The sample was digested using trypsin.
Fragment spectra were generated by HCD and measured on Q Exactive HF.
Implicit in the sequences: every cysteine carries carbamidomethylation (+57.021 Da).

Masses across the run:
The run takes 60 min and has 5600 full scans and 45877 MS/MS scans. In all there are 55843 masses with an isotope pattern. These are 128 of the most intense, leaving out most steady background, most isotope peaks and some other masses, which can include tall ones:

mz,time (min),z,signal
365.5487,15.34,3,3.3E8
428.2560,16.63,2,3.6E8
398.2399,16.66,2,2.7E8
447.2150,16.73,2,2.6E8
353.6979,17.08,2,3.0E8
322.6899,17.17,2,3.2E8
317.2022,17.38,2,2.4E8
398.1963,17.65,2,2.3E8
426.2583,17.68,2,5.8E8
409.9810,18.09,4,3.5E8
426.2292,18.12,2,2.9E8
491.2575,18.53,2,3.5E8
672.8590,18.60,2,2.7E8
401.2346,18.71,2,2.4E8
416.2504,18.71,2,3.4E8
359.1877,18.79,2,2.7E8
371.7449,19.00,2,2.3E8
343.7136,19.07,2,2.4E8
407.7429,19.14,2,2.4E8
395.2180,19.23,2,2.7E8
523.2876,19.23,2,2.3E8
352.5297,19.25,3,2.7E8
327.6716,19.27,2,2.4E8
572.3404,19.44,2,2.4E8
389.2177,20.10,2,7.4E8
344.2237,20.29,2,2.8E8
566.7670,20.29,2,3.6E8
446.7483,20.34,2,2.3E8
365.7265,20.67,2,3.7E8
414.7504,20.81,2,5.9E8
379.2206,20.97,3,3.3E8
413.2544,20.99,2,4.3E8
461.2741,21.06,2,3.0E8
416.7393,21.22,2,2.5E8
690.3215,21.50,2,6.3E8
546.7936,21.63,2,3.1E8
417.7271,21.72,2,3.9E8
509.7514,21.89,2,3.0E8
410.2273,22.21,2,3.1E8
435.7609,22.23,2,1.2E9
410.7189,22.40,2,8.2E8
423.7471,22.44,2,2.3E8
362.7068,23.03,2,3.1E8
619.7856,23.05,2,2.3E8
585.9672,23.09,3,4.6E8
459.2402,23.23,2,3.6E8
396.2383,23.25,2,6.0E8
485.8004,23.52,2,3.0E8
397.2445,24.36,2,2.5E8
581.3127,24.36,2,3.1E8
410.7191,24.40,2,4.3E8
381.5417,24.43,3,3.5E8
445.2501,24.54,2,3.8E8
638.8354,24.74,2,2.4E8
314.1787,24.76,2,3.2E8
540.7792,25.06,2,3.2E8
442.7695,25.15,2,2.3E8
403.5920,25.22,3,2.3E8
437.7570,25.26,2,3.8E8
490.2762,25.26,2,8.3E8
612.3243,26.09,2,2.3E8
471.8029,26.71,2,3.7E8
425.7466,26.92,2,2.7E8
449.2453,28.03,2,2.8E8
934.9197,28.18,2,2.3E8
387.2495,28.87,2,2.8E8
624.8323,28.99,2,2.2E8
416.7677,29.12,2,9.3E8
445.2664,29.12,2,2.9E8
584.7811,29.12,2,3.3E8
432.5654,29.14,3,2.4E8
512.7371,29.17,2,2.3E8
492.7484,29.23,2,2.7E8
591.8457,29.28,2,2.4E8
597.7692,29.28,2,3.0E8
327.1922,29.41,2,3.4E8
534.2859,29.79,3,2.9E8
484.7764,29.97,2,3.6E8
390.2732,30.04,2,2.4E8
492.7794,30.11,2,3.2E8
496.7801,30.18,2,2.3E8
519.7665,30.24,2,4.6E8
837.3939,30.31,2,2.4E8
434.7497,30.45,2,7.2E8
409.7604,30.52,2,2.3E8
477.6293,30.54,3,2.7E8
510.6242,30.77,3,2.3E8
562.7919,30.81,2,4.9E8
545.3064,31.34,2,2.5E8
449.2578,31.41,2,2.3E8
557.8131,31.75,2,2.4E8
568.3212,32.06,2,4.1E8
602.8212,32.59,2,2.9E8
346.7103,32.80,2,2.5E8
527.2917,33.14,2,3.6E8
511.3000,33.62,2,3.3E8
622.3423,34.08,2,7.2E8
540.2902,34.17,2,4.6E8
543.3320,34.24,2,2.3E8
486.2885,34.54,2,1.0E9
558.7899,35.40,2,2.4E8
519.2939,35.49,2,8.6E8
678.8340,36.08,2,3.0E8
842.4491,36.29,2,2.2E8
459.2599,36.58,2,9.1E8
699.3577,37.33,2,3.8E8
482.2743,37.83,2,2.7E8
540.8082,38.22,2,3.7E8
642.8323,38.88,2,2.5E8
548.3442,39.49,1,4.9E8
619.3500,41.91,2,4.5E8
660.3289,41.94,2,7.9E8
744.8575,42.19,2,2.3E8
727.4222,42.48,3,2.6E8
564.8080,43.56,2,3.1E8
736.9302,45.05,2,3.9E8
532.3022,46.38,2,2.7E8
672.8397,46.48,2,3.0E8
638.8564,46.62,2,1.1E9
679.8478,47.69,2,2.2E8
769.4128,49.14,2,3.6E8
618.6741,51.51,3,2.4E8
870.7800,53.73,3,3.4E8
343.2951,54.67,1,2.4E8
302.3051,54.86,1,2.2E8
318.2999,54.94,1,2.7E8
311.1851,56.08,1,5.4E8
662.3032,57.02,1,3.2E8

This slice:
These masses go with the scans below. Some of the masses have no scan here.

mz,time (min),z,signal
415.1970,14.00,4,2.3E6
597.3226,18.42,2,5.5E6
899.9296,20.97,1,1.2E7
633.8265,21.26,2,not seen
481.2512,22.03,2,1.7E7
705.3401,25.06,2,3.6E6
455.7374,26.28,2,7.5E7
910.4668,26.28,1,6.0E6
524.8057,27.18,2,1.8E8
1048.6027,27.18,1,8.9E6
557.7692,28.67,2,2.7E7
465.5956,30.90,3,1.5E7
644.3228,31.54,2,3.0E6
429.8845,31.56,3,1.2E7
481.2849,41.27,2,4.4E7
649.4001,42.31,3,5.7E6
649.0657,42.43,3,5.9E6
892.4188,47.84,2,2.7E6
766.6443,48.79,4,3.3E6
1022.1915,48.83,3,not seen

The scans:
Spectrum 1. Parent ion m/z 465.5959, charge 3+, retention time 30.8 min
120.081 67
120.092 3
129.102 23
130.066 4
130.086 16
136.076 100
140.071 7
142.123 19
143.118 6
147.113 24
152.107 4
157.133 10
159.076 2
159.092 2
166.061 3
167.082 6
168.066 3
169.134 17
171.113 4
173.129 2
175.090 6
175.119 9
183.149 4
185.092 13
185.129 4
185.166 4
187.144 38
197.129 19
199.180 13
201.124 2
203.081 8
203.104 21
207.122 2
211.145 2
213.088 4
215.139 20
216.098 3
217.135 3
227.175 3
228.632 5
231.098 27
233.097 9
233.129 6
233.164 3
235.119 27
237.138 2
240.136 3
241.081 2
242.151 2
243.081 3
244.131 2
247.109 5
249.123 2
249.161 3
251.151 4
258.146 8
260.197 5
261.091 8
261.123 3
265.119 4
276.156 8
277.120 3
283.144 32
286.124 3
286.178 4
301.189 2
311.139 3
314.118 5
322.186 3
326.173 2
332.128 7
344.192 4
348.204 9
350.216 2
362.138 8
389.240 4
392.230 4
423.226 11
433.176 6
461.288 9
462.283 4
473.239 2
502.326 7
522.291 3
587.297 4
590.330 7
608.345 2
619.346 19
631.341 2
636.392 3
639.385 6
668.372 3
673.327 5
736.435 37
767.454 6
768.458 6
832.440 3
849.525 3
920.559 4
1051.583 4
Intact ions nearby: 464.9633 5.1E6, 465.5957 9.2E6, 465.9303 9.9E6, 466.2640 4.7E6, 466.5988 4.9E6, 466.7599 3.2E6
Annotation:
mz,ion
147.113,y1 +K
276.156,y2 +E
389.240,y3 +I
502.326,y4 +L
639.385,y5 +H
736.435,y6 +P
849.525,y7 +I
920.559,y8 +A
215.139,b2 +IT
129.102,y1-H2O
130.086,y1-NH3
258.146,y2-H2O
130.066,y2-NH3 2+
197.129,b2-H2O
326.173,b3-H2O
187.144,a2
314.118,internal EMA-H2O
332.128,internal EMA
348.204,internal IPH
362.138,internal TEM
433.176,internal TEMA
461.288,internal IPHL
590.330,internal PHLIE
Proposed peptide: ITEMAIPHLIEK
ID confidence: confident

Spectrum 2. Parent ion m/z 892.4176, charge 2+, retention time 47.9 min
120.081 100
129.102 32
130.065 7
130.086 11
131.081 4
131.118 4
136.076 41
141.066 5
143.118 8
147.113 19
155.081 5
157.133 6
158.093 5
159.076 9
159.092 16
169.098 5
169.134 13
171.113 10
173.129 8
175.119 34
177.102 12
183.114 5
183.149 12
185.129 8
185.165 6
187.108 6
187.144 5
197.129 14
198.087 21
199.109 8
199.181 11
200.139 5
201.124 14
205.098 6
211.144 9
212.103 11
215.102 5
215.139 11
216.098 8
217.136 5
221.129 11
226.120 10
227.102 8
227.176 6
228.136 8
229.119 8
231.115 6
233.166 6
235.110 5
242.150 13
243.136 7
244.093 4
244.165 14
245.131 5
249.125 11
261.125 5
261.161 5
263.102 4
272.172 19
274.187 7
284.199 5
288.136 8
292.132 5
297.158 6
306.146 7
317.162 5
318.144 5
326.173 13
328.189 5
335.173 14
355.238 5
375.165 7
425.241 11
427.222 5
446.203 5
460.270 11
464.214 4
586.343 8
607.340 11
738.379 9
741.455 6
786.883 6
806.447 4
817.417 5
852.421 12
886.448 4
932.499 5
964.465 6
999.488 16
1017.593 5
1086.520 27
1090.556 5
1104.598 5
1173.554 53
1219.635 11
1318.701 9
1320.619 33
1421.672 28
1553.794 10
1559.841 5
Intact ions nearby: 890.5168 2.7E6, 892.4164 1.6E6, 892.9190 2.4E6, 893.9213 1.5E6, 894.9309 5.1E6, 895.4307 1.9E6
Annotation:
mz,ion
175.119,y1 +R
274.187,y2 +V
460.270,y3 +W
607.340,y4 +F
738.379,y5 +M
852.421,y6 +N
999.488,y7 +F
1086.520,y8 +S
1173.554,y9 +S
1320.619,y10 +F
1421.672,y11 +T
159.076,b2 +AS
216.098,b3 +G
464.214,b5 +FT
158.093,y1-NH3
141.066,b2-H2O
198.087,b3-H2O
446.203,b5-H2O
131.081,a2
288.136,internal GFT-H2O
292.132,internal SGF
306.146,internal GFT
120.081,immonium F
159.092,immonium W
Proposed peptide: ASGFTFSSFNMFWVR
ID confidence: confident

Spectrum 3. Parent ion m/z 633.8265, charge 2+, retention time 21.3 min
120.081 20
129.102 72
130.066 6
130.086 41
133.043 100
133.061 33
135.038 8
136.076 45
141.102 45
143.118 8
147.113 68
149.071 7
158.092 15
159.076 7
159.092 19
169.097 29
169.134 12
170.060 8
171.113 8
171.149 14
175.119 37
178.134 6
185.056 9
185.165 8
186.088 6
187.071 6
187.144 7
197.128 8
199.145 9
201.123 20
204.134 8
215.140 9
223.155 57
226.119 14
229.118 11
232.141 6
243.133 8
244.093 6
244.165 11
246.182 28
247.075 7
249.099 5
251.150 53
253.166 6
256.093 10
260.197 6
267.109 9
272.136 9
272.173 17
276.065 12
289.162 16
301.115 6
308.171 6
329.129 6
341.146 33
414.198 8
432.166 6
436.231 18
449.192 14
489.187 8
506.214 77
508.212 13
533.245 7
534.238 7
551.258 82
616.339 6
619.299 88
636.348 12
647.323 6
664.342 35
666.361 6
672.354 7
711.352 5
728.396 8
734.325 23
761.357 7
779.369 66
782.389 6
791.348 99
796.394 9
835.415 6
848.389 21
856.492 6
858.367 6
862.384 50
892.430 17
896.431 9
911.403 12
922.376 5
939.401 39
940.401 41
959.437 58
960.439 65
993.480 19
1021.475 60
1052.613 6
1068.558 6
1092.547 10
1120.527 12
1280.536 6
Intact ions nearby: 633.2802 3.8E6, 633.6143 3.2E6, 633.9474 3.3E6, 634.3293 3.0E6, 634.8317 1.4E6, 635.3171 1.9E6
Annotation:
mz,ion
147.113,y1 +K
246.182,y2 +V
672.354,b5
835.415,b6 +Y
892.430,b7 +G
1021.475,b8 +E
129.102,y1-H2O
130.086,y1-NH3
253.166,b2-NH3
993.480,a8
136.076,immonium Y
159.092,immonium W
Proposed peptide: IREWSYGEVK
ID confidence: confident

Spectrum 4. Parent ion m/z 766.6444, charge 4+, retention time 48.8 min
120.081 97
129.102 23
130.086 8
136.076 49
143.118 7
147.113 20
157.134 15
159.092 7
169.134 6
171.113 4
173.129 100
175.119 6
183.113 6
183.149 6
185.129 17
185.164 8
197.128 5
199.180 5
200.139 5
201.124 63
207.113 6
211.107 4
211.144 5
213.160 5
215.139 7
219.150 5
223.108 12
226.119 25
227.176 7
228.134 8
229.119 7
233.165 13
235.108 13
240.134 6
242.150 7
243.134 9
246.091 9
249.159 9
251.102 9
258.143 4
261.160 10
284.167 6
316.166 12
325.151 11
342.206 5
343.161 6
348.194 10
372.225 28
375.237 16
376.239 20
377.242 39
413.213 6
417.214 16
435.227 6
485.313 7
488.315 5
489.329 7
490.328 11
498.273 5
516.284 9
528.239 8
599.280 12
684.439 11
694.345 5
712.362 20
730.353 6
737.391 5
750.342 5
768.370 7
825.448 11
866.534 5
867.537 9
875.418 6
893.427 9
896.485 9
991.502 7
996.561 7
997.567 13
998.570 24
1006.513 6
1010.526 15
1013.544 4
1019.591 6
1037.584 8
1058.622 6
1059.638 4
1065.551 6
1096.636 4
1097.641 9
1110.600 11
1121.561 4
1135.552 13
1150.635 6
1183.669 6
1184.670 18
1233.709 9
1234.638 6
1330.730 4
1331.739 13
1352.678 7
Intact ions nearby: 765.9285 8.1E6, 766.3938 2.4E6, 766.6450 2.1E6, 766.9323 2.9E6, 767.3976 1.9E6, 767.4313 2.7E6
Annotation:
mz,ion
147.113,y1 +K
284.167,y2 +H
413.213,y3 +E
207.113,y3 2+
528.239,y4 +D
599.280,y5 +A
712.362,y6 +L
825.448,y7 +I
896.485,y8 +A
1010.526,y9 +N
1352.678,y12 +DNL
258.143,b2 +EK
730.353,b6
893.427,b7 +Y
1006.513,b8 +L
1135.552,b9 +E
1234.638,b10 +V
129.102,y1-H2O
130.086,y1-NH3
694.345,y6-H2O
240.134,b2-H2O
875.418,b7-H2O
136.076,immonium Y
Proposed peptide: EKIETEYLEVLSYIDNLNAILADEHK isolated at M+1
ID confidence: confident

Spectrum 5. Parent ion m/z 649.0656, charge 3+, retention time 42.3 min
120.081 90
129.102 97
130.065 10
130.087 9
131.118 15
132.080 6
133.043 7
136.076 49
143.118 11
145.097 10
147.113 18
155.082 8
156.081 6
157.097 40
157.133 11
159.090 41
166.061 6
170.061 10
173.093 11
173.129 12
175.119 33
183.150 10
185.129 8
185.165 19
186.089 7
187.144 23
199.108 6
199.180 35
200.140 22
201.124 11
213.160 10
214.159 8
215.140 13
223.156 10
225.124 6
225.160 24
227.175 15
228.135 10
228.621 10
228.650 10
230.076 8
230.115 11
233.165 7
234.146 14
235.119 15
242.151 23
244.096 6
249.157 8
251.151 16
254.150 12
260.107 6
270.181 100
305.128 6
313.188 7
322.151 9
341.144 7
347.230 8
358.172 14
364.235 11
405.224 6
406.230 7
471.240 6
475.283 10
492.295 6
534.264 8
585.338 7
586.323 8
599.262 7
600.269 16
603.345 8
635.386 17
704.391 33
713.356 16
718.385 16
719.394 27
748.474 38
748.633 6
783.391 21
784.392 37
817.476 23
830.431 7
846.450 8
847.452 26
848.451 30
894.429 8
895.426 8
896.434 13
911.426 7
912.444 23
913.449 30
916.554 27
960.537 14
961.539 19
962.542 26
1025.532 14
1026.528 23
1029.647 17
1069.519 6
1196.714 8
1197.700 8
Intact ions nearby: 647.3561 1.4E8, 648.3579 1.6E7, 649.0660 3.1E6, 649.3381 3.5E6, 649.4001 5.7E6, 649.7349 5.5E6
Annotation:
mz,ion
147.113,y1 +K
234.146,y2 +S
347.230,y3 +I
475.283,y4 +Q
603.345,y5 +Q
704.391,y6 +T
817.476,y7 +I
1197.700,y11
173.093,b2 +AT
635.386,b6
748.474,b7 +L
916.554,b9 +PA
1029.647,b10 +L
129.102,y1-H2O
130.087,y1-NH3
585.338,y5-H2O
586.323,y5-NH3
155.082,b2-H2O
254.150,b3-H2O
145.097,a2
Proposed peptide: ATVLLHLPALVITQQISK
ID confidence: confident

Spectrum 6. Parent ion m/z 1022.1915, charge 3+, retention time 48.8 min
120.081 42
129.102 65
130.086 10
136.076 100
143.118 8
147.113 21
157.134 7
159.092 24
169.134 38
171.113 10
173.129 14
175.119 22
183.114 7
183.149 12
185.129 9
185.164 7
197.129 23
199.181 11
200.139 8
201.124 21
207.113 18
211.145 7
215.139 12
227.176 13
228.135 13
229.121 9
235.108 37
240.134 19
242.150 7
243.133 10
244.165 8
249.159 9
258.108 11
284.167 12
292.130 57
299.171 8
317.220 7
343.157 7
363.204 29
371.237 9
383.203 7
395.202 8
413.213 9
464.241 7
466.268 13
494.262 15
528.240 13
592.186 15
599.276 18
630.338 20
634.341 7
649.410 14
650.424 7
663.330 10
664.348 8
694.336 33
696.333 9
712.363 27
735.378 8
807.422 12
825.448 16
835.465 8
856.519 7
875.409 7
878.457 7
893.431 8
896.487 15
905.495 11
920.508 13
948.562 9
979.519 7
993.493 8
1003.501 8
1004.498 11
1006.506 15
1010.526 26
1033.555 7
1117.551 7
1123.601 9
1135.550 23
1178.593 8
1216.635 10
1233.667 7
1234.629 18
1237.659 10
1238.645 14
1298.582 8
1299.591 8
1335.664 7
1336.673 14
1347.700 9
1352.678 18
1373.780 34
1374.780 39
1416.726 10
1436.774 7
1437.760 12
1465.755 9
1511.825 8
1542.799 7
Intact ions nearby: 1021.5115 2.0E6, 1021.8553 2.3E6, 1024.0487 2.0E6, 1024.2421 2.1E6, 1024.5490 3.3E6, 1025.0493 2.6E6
Annotation:
mz,ion
147.113,y1 +K
284.167,y2 +H
413.213,y3 +E
207.113,y3 2+
528.240,y4 +D
599.276,y5 +A
712.363,y6 +L
825.448,y7 +I
896.487,y8 +A
1010.526,y9 +N
1123.601,y10 +L
1237.659,y11 +N
1352.678,y12 +D
1465.755,y13 +I
893.431,b7
1006.506,b8 +L
1135.550,b9 +E
1234.629,b10 +V
1347.700,b11 +L
129.102,y1-H2O
130.086,y1-NH3
395.202,y3-H2O
807.422,y7-H2O
993.493,y9-NH3
1335.664,y12-NH3
240.134,b2-H2O
875.409,b7-H2O
1117.551,b9-H2O
1416.726,b12-H2O
299.171,internal LNA
136.076,immonium Y
1336.673,y12-NH3 13C
Proposed peptide: EKIETEYLEVLSYIDNLNAILADEHK isolated at M+2
ID confidence: confident

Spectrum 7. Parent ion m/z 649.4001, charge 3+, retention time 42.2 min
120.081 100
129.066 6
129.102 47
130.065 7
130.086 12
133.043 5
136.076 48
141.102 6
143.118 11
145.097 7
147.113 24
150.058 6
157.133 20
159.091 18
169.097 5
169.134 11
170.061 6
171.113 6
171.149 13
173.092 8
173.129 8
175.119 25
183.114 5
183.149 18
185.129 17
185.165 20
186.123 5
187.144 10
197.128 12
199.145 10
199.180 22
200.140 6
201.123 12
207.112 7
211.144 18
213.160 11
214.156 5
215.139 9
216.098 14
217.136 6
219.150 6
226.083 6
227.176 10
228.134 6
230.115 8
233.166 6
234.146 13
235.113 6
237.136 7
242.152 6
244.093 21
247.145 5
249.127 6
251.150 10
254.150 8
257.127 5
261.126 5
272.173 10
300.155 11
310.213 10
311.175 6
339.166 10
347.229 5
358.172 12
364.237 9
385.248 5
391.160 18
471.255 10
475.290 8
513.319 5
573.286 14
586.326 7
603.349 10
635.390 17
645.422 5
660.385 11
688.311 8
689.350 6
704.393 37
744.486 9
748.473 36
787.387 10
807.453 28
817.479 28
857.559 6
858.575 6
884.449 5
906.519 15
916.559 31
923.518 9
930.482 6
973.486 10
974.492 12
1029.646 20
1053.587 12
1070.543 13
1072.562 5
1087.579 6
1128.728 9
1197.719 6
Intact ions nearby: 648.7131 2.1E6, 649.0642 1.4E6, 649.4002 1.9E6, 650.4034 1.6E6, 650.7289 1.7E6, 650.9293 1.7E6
Annotation:
mz,ion
147.113,y1 +K
234.146,y2 +S
347.229,y3 +I
475.290,y4 +Q
603.349,y5 +Q
704.393,y6 +T
817.479,y7 +I
1197.719,y11
173.092,b2 +AT
385.248,b4 +VL
635.390,b6 +LH
748.473,b7 +L
916.559,b9 +PA
1029.646,b10 +L
1128.728,b11 +V
129.102,y1-H2O
130.086,y1-NH3
586.326,y5-NH3
254.150,b3-H2O
145.097,a2
358.172,internal TQQ
364.237,internal LLH
471.255,internal ITQQ
Proposed peptide: ATVLLHLPALVITQQISK isolated at M+1
ID confidence: confident

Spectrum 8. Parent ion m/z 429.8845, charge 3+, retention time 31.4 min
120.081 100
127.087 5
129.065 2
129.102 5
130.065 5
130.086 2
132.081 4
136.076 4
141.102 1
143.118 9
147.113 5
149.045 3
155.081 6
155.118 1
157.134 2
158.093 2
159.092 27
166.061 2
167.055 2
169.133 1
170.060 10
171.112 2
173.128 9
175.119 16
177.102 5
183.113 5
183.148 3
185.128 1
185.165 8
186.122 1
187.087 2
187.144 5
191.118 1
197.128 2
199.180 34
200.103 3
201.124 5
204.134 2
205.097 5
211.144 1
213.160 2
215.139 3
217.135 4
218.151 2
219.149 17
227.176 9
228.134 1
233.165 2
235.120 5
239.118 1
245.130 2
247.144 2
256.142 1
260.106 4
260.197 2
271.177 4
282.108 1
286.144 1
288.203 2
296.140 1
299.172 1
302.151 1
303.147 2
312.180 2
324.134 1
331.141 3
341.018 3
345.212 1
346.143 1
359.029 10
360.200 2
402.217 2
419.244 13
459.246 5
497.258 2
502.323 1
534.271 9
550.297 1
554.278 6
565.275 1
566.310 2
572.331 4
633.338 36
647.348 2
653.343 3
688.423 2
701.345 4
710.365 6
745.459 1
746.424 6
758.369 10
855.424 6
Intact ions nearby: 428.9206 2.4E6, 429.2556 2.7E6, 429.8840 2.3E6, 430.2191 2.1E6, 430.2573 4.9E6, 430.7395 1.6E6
Annotation:
mz,ion
175.119,y1 +R
360.200,y3 +NA
497.258,y4 +H
554.278,y5 +G
701.345,y6 +F
758.369,y7 +G
855.424,y8 +P
247.144,b2 +FV
158.093,y1-NH3
219.149,a2
302.151,internal PGF
120.081,immonium F
159.092,immonium W
Proposed peptide: FVWPGFGHNAR
ID confidence: confident

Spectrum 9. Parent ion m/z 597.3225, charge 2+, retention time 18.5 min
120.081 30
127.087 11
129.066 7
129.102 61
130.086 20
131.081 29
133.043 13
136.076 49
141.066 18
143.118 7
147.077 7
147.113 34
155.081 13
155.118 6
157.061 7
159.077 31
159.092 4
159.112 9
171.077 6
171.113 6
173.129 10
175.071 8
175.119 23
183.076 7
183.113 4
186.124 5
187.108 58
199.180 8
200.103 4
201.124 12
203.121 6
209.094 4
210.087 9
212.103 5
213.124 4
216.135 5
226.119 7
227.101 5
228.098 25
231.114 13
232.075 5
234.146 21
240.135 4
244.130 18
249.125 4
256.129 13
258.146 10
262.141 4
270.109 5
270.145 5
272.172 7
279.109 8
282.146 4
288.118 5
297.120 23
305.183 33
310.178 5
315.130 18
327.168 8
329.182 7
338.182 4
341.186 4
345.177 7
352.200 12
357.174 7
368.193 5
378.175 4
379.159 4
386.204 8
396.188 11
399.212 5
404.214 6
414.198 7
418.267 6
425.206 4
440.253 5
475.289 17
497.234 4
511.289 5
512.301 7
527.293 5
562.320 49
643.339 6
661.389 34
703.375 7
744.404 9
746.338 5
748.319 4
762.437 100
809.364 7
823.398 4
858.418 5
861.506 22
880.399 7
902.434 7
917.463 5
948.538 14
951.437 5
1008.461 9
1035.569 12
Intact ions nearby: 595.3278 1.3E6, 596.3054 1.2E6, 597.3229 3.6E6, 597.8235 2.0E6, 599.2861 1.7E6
Annotation:
mz,ion
147.113,y1 +K
234.146,y2 +S
305.183,y3 +A
418.267,y4 +I
475.289,y5 +G
562.320,y6 +S
661.389,y7 +V
762.437,y8 +T
861.506,y9 +V
948.538,y10 +S
1035.569,y11 +S
159.077,b2 +GT
129.102,y1-H2O
130.086,y1-NH3
216.135,y2-H2O
141.066,b2-H2O
228.098,b3-H2O
315.130,b4-H2O
414.198,b5-H2O
131.081,a2
226.119,internal VSG-H2O
240.135,internal SGI-H2O
244.130,internal VSG
258.146,internal SGI
329.182,internal SGIA
345.177,internal TVSG
Proposed peptide: GTSSVTVSGIASK
ID confidence: confident

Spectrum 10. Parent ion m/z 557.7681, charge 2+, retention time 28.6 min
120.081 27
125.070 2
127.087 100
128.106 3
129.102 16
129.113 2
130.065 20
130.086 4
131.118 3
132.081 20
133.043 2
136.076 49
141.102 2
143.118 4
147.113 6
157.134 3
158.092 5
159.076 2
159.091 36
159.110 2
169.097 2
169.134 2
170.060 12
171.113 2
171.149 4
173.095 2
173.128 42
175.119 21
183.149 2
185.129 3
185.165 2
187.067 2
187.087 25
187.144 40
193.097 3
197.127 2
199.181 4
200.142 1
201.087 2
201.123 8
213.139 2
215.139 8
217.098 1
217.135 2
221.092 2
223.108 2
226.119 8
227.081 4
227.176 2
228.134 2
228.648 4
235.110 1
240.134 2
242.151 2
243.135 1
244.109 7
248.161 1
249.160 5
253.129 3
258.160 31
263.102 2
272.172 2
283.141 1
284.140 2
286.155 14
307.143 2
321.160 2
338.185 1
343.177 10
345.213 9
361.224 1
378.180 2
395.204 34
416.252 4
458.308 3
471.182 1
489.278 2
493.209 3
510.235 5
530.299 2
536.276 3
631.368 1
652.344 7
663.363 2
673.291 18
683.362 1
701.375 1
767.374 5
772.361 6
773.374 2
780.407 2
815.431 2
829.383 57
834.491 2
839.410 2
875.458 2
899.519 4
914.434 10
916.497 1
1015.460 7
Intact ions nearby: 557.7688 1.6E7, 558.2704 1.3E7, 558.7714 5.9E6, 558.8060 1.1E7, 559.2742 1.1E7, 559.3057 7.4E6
Annotation:
mz,ion
175.119,y1 +R
338.185,y2 +Y
395.204,y3 +G
510.235,y4 +D
673.291,y5 +Y
772.361,y6 +V
829.383,y7 +G
1015.460,y8 +W
286.155,b2 +VW
343.177,b3 +G
158.092,y1-NH3
321.160,y2-NH3
378.180,y3-NH3
493.209,y4-NH3
258.160,a2
129.113,immonium R
136.076,immonium Y
159.091,immonium W
Proposed peptide: VWGVYDGYR
ID confidence: confident

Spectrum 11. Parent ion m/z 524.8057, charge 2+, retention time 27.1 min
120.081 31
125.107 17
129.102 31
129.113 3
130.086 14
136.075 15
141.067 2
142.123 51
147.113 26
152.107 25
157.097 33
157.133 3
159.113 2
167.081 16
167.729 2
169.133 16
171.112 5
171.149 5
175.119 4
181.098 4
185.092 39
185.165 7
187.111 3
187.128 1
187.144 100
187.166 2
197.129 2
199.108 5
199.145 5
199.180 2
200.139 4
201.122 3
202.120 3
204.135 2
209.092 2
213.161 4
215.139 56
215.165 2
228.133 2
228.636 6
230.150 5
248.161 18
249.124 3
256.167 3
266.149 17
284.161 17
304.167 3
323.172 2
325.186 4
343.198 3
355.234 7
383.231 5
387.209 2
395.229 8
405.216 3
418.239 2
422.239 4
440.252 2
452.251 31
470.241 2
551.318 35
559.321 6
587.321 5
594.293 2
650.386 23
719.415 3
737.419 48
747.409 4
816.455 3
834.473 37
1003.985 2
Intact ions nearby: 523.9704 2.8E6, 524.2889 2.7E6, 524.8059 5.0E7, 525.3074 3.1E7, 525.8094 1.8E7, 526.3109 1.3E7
Annotation:
mz,ion
147.113,y1 +K
248.161,y2 +T
395.229,y3 +F
452.251,y4 +G
551.318,y5 +V
650.386,y6 +V
737.419,y7 +S
834.473,y8 +P
215.139,b2 +LT
129.102,y1-H2O
130.086,y1-NH3
230.150,y2-H2O
719.415,y7-H2O
816.455,y8-H2O
197.129,b2-H2O
187.144,a2
157.097,internal VG
167.081,internal PS-H2O
171.112,internal TP-CO
171.149,internal VV-CO
181.098,internal TP-H2O
185.092,internal PS
199.108,internal TP
199.145,internal VV
249.124,internal FT
256.167,internal VVG
266.149,internal PSV-H2O
284.161,internal PSV
304.167,internal VGF
343.198,internal SVVG
383.231,internal PSVV
405.216,internal VGFT
440.252,internal PSVVG
587.321,internal PSVVGF
120.081,immonium F
Proposed peptide: LTPSVVGFTK
ID confidence: confident

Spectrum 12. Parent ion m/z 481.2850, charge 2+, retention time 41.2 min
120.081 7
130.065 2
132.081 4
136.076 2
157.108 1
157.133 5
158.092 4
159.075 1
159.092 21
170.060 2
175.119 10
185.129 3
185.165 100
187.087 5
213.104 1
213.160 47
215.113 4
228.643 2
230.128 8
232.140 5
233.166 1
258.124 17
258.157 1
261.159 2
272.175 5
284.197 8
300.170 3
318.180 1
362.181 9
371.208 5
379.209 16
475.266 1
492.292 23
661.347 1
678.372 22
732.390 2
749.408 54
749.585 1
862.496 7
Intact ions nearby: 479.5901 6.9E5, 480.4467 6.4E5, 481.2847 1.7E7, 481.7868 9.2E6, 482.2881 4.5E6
Annotation:
mz,ion
175.119,y1 +R
232.140,y2 +G
379.209,y3 +F
492.292,y4 +I
678.372,y5 +W
749.408,y6 +A
862.496,y7 +L
213.160,b2 +VL
284.197,b3 +A
157.108,y1-H2O
158.092,y1-NH3
215.113,y2-NH3
362.181,y3-NH3
475.266,y4-NH3
661.347,y5-NH3
732.390,y6-NH3
185.165,a2
157.133,internal LA-CO
185.129,internal LA
230.128,internal AW-CO
233.166,internal IF-CO
258.124,internal AW
261.159,internal IF
272.175,internal WI-CO
300.170,internal WI
318.180,internal IFG
371.208,internal LAW
120.081,immonium F
159.092,immonium W
Proposed peptide: VLAWIFGR
ID confidence: confident

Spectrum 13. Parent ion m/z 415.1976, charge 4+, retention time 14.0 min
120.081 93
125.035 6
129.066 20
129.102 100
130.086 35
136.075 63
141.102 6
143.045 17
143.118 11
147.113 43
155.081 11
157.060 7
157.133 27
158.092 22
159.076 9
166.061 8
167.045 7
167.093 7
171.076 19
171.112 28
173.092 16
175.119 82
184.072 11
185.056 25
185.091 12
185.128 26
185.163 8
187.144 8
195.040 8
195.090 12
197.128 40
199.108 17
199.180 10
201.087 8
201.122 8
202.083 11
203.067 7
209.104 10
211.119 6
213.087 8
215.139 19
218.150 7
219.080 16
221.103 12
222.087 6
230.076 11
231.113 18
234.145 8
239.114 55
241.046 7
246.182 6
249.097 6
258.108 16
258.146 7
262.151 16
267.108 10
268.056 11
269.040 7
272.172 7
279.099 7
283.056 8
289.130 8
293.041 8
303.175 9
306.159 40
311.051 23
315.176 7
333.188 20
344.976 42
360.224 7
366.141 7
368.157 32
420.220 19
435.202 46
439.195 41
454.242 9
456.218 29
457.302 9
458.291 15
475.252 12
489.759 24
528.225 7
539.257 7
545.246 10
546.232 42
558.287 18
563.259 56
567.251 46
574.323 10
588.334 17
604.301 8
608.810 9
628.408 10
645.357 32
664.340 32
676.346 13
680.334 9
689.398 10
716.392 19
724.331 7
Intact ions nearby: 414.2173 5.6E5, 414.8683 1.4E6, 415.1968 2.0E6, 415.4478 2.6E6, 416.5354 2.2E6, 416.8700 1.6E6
Annotation:
mz,ion
175.119,y1 +R
262.151,y2 +S
333.188,y3 +A
420.220,y4 +S
664.340,y6 +PF
454.242,y8 2+ +SR
489.759,y9 2+ +A
558.287,y10 2+ +H
608.810,y11 2+ +T
230.076,b2 +ND
158.092,y1-NH3
315.176,y3-H2O
202.083,a2
120.081,immonium F
Proposed peptide: NDDPTHASRPFSASR
ID confidence: confident
Probably co-isolated: THEAQIQEMR, charge 3, m/z 414.87; its peaks: b2 239.114, y2 306.159, b3 368.157, y3 435.202, b4 439.195, y4 563.259, b5 567.251, y5 676.346, b6 680.334

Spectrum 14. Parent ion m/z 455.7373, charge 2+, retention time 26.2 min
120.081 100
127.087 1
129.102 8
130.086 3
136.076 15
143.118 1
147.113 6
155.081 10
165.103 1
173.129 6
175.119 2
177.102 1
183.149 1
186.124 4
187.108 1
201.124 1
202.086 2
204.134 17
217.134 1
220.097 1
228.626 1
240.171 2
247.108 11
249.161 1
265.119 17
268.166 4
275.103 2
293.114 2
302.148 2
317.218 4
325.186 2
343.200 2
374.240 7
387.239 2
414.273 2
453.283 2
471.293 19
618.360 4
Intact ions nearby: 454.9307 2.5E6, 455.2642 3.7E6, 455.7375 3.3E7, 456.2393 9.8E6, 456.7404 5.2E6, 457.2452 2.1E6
Annotation:
mz,ion
147.113,y1 +K
204.134,y2 +G
317.218,y3 +I
374.240,y4 +G
471.293,y5 +P
618.360,y6 +F
293.114,b2 +EY
129.102,y1-H2O
130.086,y1-NH3
186.124,y2-H2O
187.108,y2-NH3
275.103,b2-H2O
265.119,a2
127.087,internal PG-CO
155.081,internal PG
268.166,internal PGI
302.148,internal FPG
325.186,internal PGIG
120.081,immonium F
136.076,immonium Y
Proposed peptide: EYFPGIGK
ID confidence: confident

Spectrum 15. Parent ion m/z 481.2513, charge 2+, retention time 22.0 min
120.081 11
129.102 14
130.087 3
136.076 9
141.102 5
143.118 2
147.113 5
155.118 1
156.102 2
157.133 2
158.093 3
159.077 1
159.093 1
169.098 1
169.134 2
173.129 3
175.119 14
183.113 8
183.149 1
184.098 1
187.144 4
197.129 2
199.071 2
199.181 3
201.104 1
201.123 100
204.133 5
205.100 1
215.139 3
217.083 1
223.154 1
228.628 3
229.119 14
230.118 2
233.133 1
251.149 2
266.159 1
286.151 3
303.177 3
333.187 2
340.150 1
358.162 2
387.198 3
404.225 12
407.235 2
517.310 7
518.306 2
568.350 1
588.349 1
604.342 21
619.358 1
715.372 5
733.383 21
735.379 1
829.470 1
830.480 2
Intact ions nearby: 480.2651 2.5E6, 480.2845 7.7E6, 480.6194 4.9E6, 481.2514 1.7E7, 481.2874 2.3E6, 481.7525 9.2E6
Annotation:
mz,ion
175.119,y1 +R
303.177,y2 +Q
404.225,y3 +T
517.310,y4 +L
604.342,y5 +S
733.383,y6 +E
229.119,b2 +DL
358.162,b3 +E
158.093,y1-NH3
286.151,y2-NH3
387.198,y3-NH3
715.372,y6-H2O
340.150,b3-H2O
201.123,a2
187.144,internal LT-CO
197.129,internal LT-H2O
199.071,internal ES-H2O
215.139,internal LT
217.083,internal ES
Proposed peptide: DLESLTQR
ID confidence: confident

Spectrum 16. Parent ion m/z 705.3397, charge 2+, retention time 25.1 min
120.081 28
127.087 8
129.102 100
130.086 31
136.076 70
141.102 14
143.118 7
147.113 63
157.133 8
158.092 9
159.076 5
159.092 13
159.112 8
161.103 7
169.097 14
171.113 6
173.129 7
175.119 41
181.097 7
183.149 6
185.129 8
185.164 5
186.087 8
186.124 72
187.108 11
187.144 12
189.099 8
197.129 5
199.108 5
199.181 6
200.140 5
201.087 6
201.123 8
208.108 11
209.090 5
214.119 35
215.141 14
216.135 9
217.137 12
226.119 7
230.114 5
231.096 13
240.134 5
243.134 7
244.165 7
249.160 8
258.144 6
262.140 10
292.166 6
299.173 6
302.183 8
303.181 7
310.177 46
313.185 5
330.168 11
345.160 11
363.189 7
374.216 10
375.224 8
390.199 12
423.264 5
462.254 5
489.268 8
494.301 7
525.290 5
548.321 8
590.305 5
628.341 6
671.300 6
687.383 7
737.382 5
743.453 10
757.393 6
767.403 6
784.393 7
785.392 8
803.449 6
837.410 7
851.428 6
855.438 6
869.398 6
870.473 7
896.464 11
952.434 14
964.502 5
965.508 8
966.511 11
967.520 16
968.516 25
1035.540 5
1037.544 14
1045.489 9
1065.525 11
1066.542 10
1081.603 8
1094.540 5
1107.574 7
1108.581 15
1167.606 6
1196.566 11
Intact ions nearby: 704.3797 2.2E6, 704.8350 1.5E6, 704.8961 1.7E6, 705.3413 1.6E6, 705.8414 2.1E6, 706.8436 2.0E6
Annotation:
mz,ion
147.113,y1 +K
390.199,y3 +NE
489.268,y4 +V
837.410,y7 +ANY
952.434,y8 +D
1065.525,y9 +I
1196.566,y10 +M
214.119,b2 +NV
345.160,b3 +M
129.102,y1-H2O
130.086,y1-NH3
258.144,y2-H2O
186.124,a2
136.076,immonium Y
Proposed peptide: NVMIDANYVNEK
ID confidence: confident

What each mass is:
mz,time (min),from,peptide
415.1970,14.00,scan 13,NDDPTHASRPFSASR
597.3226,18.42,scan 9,GTSSVTVSGIASK
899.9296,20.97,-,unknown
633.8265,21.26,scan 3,IREWSYGEVK
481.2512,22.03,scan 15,DLESLTQR
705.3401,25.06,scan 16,NVMIDANYVNEK
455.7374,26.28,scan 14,EYFPGIGK
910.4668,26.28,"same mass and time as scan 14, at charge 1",EYFPGIGK
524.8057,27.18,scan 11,LTPSVVGFTK
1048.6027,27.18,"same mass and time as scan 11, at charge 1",LTPSVVGFTK
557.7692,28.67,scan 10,VWGVYDGYR
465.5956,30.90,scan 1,ITEMAIPHLIEK
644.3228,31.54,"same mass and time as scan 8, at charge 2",FVWPGFGHNAR
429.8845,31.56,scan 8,FVWPGFGHNAR
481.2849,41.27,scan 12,VLAWIFGR
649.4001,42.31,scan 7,ATVLLHLPALVITQQISK isolated at M+1
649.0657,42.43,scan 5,ATVLLHLPALVITQQISK
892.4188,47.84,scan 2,ASGFTFSSFNMFWVR
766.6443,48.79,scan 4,EKIETEYLEVLSYIDNLNAILADEHK isolated at M+1
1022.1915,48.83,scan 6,EKIETEYLEVLSYIDNLNAILADEHK isolated at M+2